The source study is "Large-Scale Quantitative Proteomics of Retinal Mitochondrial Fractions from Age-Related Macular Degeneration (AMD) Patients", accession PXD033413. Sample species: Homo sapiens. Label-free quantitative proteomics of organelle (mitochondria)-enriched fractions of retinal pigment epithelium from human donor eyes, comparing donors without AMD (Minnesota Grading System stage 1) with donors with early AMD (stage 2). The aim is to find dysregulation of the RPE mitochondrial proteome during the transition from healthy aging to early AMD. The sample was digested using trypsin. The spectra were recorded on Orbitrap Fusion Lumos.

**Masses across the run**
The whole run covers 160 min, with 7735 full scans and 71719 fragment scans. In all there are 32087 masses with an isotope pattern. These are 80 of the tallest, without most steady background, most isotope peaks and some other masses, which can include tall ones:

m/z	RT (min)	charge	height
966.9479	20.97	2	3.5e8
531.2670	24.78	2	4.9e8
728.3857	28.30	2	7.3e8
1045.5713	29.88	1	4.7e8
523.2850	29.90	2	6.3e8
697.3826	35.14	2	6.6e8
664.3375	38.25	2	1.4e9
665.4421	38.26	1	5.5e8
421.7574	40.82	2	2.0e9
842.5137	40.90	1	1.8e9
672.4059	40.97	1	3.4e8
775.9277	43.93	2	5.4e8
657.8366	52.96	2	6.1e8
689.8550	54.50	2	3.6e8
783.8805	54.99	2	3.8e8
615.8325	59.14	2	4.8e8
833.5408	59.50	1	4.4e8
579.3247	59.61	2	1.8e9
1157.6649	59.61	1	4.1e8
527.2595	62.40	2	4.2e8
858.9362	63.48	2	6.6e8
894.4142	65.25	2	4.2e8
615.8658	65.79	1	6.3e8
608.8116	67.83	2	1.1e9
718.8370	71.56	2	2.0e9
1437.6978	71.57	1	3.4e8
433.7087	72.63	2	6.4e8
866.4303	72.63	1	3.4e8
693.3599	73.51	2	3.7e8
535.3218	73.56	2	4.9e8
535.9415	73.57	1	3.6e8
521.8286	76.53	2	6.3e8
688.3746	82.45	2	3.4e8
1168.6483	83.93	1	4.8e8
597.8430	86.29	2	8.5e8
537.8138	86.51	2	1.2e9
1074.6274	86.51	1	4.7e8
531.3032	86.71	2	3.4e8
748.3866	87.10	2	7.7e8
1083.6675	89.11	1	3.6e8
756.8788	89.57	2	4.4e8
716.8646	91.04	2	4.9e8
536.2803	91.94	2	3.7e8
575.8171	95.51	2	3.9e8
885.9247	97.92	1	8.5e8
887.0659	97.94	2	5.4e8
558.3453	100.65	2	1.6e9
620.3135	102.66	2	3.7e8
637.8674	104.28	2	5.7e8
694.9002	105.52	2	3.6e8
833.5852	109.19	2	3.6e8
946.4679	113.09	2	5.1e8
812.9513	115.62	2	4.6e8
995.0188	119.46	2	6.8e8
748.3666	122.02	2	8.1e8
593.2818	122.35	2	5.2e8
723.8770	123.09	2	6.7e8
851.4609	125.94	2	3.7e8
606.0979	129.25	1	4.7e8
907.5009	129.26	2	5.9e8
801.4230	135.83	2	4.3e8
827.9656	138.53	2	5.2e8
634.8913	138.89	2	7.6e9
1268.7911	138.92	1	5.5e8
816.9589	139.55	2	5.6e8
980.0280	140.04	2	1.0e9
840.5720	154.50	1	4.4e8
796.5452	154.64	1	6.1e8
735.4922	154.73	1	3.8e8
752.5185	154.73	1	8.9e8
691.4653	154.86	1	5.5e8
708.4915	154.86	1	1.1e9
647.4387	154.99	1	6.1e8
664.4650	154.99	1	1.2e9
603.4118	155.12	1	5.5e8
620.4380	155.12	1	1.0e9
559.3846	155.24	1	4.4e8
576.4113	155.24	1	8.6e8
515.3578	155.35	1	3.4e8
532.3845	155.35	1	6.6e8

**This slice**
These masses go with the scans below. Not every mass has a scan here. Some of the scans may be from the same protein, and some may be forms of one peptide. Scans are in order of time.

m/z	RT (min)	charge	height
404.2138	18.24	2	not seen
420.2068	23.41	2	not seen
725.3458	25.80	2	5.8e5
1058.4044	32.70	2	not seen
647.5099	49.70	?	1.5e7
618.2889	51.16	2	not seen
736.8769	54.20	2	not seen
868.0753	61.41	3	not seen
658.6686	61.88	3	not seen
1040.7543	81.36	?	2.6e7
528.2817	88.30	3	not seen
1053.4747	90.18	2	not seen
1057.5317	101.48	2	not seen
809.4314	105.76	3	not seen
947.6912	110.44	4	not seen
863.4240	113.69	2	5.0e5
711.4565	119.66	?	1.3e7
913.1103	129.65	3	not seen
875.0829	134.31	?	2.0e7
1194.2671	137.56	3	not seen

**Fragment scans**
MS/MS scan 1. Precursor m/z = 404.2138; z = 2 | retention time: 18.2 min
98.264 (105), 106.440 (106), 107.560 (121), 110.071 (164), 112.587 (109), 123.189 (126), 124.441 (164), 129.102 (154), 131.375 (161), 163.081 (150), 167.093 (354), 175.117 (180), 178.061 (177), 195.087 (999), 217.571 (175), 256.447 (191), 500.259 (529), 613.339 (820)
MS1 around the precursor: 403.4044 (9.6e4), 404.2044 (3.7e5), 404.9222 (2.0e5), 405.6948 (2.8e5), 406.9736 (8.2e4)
Fragment matches: y1 +R 175.12; y4 +THS 500.26; y5 +L 613.34; b2 +GH 195.09; a2 167.09; Imm-H 110.07
Ranking:
* GHLTHSR: fairly high
From: Testis-expressed protein 2 (TEX2, Q8IWB9)

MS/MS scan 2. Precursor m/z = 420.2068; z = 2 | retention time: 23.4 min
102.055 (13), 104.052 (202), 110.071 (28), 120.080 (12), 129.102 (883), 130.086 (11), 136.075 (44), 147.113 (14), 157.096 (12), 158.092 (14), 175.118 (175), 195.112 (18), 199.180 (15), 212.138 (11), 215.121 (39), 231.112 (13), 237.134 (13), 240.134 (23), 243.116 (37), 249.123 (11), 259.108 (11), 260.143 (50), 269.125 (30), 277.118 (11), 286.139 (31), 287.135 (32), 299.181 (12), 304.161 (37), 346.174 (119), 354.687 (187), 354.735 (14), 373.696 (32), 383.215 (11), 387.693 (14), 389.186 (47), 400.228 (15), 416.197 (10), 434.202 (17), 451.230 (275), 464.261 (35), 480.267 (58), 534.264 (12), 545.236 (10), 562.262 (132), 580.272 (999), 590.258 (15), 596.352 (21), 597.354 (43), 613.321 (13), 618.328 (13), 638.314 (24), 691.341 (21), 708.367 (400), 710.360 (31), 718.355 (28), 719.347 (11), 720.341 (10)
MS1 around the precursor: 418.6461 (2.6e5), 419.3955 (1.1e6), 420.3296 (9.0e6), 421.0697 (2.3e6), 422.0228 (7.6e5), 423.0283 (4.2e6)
Fragment matches: none made
Ranking: no peptide assigned

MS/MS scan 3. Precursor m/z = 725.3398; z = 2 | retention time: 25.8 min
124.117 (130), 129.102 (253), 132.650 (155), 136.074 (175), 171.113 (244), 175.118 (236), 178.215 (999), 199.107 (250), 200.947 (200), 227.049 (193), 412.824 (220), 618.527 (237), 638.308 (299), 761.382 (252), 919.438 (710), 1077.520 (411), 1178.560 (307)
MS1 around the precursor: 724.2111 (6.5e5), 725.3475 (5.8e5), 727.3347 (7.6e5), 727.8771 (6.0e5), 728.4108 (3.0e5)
Fragment matches: y1 +R 175.12; y7 761.38; y9 +SA 919.44; y11 +SA 1077.52; y12 +T 1178.56; y13++ +P 638.31; int(GL) 171.11; int(PT) 199.11
Ranking:
* SSPTSASAC[Carbamidomethyl]GAQGLR: fairly high
From: Neuron navigator 3 (NAV3, Q8IVL0)

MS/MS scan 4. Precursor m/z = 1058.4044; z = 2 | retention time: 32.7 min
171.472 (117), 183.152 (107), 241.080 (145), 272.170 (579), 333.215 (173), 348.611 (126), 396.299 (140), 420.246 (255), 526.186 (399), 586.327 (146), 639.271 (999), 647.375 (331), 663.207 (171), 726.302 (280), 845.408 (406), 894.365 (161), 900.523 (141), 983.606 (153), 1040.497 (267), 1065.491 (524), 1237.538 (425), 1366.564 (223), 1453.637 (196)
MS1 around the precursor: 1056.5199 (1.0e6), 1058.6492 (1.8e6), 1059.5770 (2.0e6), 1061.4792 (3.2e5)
Fragment matches: y2 +PR 272.17; y5 +SNI 586.33; y8 +GSD 845.41; y10 +GY 1065.49; y12 +GD 1237.54; b2-H2O 241.08
Ranking:
* EEEC[Carbamidomethyl]DSEGDGYGSDSNIPR: fairly high
From: Testis-expressed protein 2 (TEX2, Q8IWB9)

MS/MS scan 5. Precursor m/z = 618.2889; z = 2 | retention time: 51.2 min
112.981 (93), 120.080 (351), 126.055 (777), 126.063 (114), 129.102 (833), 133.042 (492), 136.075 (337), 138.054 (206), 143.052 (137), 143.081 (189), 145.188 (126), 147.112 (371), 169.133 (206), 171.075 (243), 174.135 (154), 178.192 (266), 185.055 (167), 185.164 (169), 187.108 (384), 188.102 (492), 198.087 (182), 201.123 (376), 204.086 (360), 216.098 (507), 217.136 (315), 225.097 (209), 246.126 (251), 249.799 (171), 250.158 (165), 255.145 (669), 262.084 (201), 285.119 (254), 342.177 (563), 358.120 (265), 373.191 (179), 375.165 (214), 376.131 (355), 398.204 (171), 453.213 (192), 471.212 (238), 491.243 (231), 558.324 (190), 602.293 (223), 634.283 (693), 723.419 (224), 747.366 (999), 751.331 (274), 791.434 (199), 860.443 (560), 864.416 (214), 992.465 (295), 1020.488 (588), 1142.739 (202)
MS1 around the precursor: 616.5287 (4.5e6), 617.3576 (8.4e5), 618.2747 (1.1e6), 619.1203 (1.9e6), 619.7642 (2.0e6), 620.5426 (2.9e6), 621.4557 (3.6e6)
Fragment matches: y2 +HV 255.15; y3 +S 342.18; y4 +E 471.21; y5 +Y 634.28; y6 +I 747.37; y7 +I 860.44; y8 +C[Carbamidomethyl] 1020.49; b2 +NT 216.10; b3 +C[Carbamidomethyl] 376.13; b5 +II 602.29; y4-H2O 453.21; b2-H2O 198.09; b3-H2O 358.12; a2 188.10; int(SH) 225.10; int(TC[Carbamidomethyl]) 262.08; Imm-C(cam) 133.04; Imm-Y 136.08
Ranking:
* NTC[Carbamidomethyl]IIYESHV: high
From: Microfibrillar-associated protein 3-like (MFAP3L, O75121)

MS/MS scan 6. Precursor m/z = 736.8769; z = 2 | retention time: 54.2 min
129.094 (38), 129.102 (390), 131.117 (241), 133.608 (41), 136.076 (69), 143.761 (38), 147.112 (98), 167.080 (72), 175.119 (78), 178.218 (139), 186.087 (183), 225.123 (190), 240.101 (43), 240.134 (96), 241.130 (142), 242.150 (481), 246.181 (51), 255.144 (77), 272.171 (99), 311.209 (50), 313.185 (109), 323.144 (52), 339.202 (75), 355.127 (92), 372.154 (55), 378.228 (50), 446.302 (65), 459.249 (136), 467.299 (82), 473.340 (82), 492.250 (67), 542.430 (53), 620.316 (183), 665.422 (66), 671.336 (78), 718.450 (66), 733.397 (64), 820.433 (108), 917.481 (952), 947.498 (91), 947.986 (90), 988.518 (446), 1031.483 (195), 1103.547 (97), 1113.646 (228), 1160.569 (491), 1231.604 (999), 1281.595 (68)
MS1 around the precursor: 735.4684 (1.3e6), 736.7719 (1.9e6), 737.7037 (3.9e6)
Fragment matches: y1 +R 175.12; y2 +P 272.17; y6 620.32; y7 +L 733.40; y8 +S 820.43; y9 +P 917.48; y9++ 459.25; y10 +A 988.52; y11 +D 1103.55; y12 +G 1160.57; y13 +A 1231.60; b2 +LQ 242.15; b3 +A 313.19; y2-NH3 255.14; b2-NH3 225.12; int(GAG) 186.09; int(QAGD) 372.15; Imm-Y 136.08
Ranking:
* LQAGDAPSLGAGYPR: high
From: Neuron navigator 3 (NAV3, Q8IVL0)

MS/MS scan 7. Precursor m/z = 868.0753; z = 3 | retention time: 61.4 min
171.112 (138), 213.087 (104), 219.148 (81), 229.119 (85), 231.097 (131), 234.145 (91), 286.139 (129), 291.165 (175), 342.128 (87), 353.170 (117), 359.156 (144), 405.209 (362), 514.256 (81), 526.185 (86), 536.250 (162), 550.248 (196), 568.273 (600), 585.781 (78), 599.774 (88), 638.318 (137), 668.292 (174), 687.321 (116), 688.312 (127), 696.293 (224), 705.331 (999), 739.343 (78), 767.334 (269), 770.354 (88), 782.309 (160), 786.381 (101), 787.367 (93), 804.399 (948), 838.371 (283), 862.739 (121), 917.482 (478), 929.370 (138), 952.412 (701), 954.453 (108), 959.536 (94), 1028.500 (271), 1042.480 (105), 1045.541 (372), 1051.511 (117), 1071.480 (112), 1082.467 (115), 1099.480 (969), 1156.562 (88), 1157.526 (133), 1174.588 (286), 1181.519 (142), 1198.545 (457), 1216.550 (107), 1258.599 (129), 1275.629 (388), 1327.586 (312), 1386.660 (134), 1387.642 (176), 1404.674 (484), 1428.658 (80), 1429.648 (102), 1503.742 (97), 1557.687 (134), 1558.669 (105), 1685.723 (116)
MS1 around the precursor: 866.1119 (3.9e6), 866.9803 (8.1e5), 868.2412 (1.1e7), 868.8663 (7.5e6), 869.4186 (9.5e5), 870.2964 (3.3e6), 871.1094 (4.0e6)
Fragment matches: y2 +SK 234.15; y3 +G 291.17; y4 +N 405.21; y5 +Y 568.27; y6 +H 705.33; y6++ 353.17; y7 +V 804.40; y8 +I 917.48; y9 +Q 1045.54; y10 +E 1174.59; y11 +T 1275.63; y11++ 638.32; y12 +E 1404.67; y13 +V 1503.74; y22++ 1216.55; b2 +GI 171.11; b3 +D 286.14; b7 696.29; b8 +A 767.33; b9 +A 838.37; b10 +N 952.41; b11 +F 1099.48; b11++ 550.25; b12 +V 1198.55; b12++ 599.77; b13 +E 1327.59; b14 +T 1428.66; b15 +E 1557.69; b16 +Q 1685.72; y6-H2O 687.32; y6-NH3 688.31; y7-H2O 786.38; y7-NH3 787.37; y9-NH3 1028.50; y10-H2O 1156.56; y11-NH3 1258.60; y12-H2O 1386.66; y12-NH3 1387.64; y19-NH3++ 1042.48; b11-NH3 1082.47; b12-NH3 1181.52; a11 1071.48; int(ET-H2O) 213.09; int(ID) 229.12; int(ET) 231.10; int(TEQ) 359.16
Ranking:
* GIDSEGHAANFVETEQIVHYNGSK: high
From: Phosphatidylinositol-3-phosphatase SAC1 (SACM1L, Q9NTJ5)

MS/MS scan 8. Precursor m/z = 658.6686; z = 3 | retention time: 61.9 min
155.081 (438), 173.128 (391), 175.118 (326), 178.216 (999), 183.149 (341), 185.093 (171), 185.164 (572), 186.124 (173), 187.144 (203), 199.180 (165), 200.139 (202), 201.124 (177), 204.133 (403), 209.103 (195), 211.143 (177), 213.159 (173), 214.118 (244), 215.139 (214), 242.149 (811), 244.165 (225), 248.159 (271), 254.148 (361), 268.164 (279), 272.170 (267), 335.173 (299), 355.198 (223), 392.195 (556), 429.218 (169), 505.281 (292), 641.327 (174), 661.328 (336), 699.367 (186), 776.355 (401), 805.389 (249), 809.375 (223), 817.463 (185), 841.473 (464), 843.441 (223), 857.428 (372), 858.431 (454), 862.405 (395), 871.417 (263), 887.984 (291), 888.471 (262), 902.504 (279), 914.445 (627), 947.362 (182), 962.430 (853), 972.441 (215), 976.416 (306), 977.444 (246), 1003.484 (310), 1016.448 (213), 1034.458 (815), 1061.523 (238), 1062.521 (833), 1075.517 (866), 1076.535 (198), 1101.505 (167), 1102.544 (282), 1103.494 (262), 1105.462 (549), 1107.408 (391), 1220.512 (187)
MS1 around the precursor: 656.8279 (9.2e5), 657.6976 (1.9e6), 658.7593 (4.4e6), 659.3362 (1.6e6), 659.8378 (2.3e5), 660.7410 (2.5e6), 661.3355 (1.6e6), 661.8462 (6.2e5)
Fragment matches: y2 +GK 204.13; y3 +M 335.17; y4 +G 392.20; y5 +L 505.28; y8 +GNE 805.39; y9 +G 862.41; y10 +D 977.44; y11 +G 1034.46; b9 841.47; b20++ 914.45; y2-H2O 186.12; y11-H2O 1016.45; y18-H2O++ 809.38; int(GVG) 214.12; int(IPG) 268.16; int(PGIS) 355.20
Ranking:
* KIPGISSTGVGDGGNELGMGK: high
From: D-glutamate cyclase, mitochondrial (DGLUCY, Q7Z3D6)
Probably co-isolated: LQIWDTAGQER (2+, m/z 658.83): y1 175.12; b2 242.15; y6 661.33; y7 776.36; y8 962.43; y9 1075.52

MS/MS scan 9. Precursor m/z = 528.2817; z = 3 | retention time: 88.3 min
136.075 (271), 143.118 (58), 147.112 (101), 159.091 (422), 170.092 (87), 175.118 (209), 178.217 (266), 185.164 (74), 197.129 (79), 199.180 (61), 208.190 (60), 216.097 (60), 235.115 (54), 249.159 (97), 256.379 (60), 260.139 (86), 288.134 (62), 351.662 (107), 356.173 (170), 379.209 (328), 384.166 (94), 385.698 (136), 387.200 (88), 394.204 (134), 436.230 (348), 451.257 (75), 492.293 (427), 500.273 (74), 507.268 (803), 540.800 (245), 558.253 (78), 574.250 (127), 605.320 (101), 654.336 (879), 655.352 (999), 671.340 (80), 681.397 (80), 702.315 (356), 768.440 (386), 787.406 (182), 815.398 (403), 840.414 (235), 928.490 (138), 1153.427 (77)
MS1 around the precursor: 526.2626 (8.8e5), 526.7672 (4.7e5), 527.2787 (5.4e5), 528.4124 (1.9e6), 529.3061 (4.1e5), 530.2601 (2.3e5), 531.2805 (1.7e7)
Fragment matches: y1 +R 175.12; y3 +FG 379.21; y4 +L 492.29; y5 +Y 655.35; y6 +L 768.44; b5 574.25; b6 +Q 702.32; b6++ 351.66; b7 +I 815.40; b8 +L 928.49; a7 787.41; int(SQ) 216.10; Imm-Y 136.08
Ranking:
* SSQRDQILYLFGR: high
From: Testis-expressed protein 2 (TEX2, Q8IWB9)

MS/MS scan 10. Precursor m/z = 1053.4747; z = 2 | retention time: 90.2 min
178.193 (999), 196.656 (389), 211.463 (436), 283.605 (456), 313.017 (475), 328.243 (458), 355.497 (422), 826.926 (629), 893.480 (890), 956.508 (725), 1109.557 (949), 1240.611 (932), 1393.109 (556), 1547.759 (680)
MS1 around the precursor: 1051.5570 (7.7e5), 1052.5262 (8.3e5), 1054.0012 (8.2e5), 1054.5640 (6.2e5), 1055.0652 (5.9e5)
Fragment matches: y8 893.48; y10 +TD 1109.56; y11 +M 1240.61
Ranking:
* TDDINSGYMTDGGLNLYTR: low
From: Neuron navigator 3 (NAV3, Q8IVL0), if the peptide is right

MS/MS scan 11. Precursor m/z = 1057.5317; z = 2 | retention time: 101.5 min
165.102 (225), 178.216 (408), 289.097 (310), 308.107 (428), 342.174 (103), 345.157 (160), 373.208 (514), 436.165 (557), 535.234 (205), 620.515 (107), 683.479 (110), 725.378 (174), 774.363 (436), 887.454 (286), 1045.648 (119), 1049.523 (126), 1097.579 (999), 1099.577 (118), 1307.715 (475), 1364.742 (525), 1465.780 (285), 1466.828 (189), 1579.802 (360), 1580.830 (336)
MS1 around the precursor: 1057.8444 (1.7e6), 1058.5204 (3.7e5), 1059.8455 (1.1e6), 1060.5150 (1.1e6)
Fragment matches: y3 +PEK 373.21; y7 774.36; y8 +L 887.45; y10 +PL 1097.58; y12 +PL 1307.72; y13 +G 1364.74; y14 +T 1465.78; b2 +FC[Carbamidomethyl] 308.11; b3 +Q 436.17; b4 +V 535.23; int(C[Carbamidomethyl]Q) 289.10
Ranking:
* FC[Carbamidomethyl]QVNTGPLPLLGQSEPEK: high
From: D-glutamate cyclase, mitochondrial (DGLUCY, Q7Z3D6)

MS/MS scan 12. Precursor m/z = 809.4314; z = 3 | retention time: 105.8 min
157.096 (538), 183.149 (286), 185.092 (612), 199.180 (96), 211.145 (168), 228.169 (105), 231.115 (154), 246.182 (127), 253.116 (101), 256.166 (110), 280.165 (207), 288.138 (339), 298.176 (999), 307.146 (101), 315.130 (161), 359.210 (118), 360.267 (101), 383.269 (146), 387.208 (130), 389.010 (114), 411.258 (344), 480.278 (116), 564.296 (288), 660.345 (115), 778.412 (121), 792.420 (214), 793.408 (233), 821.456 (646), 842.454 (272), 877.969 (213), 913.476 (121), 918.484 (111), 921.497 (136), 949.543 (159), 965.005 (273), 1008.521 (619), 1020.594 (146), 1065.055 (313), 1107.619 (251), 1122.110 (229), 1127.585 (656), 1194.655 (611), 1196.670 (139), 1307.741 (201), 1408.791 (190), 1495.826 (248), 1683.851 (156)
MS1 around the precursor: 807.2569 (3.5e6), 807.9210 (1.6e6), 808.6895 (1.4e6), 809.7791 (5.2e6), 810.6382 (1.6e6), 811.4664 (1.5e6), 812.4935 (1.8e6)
Fragment matches: y2 +VK 246.18; y7 821.46; y8 +K 949.54; y9 +A 1020.59; y10 +S 1107.62; y11 +S 1194.66; y12 +L 1307.74; y13 +T 1408.79; y14 +S 1495.83; y16++ +ST 842.45; y17++ +A 877.97; y18++ +S 921.50; y19++ +S 965.01; y20++ +S 1008.52; y21++ +L 1065.06; b2 +SP 185.09; b3 +I 298.18; b4 +L 411.26; y2-H2O 228.17; b3-H2O 280.17; b5-H2O 480.28; b10-H2O 913.48; a2 157.10; int(PI-CO) 183.15; int(PI) 211.15
Ranking:
* SPILSSSASTSTLSSAKPFMSLVK: high
From: Testis-expressed protein 2 (TEX2, Q8IWB9)

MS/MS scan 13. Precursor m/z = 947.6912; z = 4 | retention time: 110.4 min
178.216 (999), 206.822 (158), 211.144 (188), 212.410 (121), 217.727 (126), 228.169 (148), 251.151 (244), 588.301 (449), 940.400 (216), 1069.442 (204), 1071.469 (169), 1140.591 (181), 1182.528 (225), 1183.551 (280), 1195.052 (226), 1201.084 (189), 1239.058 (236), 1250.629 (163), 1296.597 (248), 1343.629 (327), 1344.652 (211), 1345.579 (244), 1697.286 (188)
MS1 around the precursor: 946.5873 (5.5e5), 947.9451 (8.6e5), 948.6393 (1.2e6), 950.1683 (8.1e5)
Fragment matches: y7 940.40; y8 +E 1069.44; y9 +L 1182.53; y10 +Y 1345.58; y18++ 1195.05; y21++ +PIS 1343.63
Ranking:
* APSEEDSLSSVPISPYKDEPWKYLESEEYQER: low
From: Small ribosomal subunit protein mS40 (MRPS18B, Q9Y676), if the peptide is right

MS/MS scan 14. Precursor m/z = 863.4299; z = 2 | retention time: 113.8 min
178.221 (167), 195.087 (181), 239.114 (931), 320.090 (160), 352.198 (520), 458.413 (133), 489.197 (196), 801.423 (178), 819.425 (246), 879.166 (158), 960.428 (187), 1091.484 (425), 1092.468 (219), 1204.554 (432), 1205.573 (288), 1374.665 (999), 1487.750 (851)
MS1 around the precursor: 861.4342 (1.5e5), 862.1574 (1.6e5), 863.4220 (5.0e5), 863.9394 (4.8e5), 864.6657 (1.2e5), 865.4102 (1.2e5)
Fragment matches: y8 960.43; y9 +M 1091.48; y10 +I 1204.55; y12 +GL 1374.67; y13 +L 1487.75; b2 +TH 239.11; b3 +L 352.20
Ranking:
* THLGLIMD[Dehydrated]GWNSMIR: very low
* THLGLIMDGWNS[Dehydrated]MIR: very low
From: Phosphatidylinositol-3-phosphatase SAC1 (SACM1L, Q9NTJ5), if the peptide is right

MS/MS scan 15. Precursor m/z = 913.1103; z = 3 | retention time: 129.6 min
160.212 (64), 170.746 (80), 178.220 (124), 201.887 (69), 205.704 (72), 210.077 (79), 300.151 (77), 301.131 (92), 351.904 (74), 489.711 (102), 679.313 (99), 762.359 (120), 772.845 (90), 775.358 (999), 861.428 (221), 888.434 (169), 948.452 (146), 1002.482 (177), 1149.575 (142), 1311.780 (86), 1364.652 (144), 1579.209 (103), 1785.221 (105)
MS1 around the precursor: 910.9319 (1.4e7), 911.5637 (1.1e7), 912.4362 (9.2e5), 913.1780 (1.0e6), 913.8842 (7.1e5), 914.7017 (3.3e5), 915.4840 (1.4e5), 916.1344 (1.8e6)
Fragment matches: y7 775.36; y8 +L 888.43; y9 +N 1002.48; y10 +F 1149.58; y12 +SQ 1364.65; b2 +YH 301.13; b6 762.36; b7 +V 861.43; b8 +S 948.45
Ranking:
* YHFSNLVSPTNLSQFNLPGPSMMR: fairly high
From: Neuron navigator 3 (NAV3, Q8IVL0)

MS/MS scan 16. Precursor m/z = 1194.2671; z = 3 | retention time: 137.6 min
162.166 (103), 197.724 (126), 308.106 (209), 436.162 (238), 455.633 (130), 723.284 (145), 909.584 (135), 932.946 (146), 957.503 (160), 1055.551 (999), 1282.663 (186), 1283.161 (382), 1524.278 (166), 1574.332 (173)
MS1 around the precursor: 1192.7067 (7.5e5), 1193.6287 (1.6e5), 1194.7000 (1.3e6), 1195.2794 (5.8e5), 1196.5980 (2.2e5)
Fragment matches: y10 1055.55; y23++ 1282.66; b2 +FC[Carbamidomethyl] 308.11; b3 +Q 436.16; y23++ isotope 1283.16
Ranking:
* FC[Carbamidomethyl]QVNTGPLPLLGQSEPEKWMLPPQGAISETR: low
From: D-glutamate cyclase, mitochondrial (DGLUCY, Q7Z3D6), if the peptide is right

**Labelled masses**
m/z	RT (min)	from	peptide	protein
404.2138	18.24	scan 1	GHLTHSR	TEX2
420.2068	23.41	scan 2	no label	-
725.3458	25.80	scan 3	SSPTSASAC[Carbamidomethyl]GAQGLR	NAV3
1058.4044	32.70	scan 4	EEEC[Carbamidomethyl]DSEGDGYGSDSNIPR	TEX2
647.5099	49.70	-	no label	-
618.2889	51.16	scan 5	NTC[Carbamidomethyl]IIYESHV	MFAP3L
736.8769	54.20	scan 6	LQAGDAPSLGAGYPR	NAV3
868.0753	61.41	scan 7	GIDSEGHAANFVETEQIVHYNGSK	SACM1L
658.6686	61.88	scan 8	KIPGISSTGVGDGGNELGMGK	DGLUCY
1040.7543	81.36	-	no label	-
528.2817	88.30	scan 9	SSQRDQILYLFGR	TEX2
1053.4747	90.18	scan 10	TDDINSGYMTDGGLNLYTR (uncertain)	NAV3, if the peptide is right
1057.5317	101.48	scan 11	FC[Carbamidomethyl]QVNTGPLPLLGQSEPEK	DGLUCY
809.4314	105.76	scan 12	SPILSSSASTSTLSSAKPFMSLVK	TEX2
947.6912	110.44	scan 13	APSEEDSLSSVPISPYKDEPWKYLESEEYQER (uncertain)	MRPS18B, if the peptide is right
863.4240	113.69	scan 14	THLGLIMD[Dehydrated]GWNSMIR (only a guess)	SACM1L, if the peptide is right
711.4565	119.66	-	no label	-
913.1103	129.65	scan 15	YHFSNLVSPTNLSQFNLPGPSMMR	NAV3
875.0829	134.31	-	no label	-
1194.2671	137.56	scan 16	FC[Carbamidomethyl]QVNTGPLPLLGQSEPEKWMLPPQGAISETR (uncertain)	DGLUCY, if the peptide is right

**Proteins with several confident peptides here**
- Scans 1, 4, 9 and 12: 4 peptides of Testis-expressed protein 2 (TEX2, Q8IWB9). These scans cover residues 170-193, 348-366, 680-692 and 739-745 of its 1127 residues.
- Scans 3, 6 and 15: 3 peptides of Neuron navigator 3 (NAV3, Q8IVL0). These scans cover residues 751-765, 1220-1234 and 1475-1498 of its 2385 residues. Scan 10 may belong here too.
- Scans 8 and 11: 2 peptides of D-glutamate cyclase, mitochondrial (DGLUCY, Q7Z3D6). These scans cover residues 55-73 and 469-489 of its 616 residues. Scan 16 may belong here too.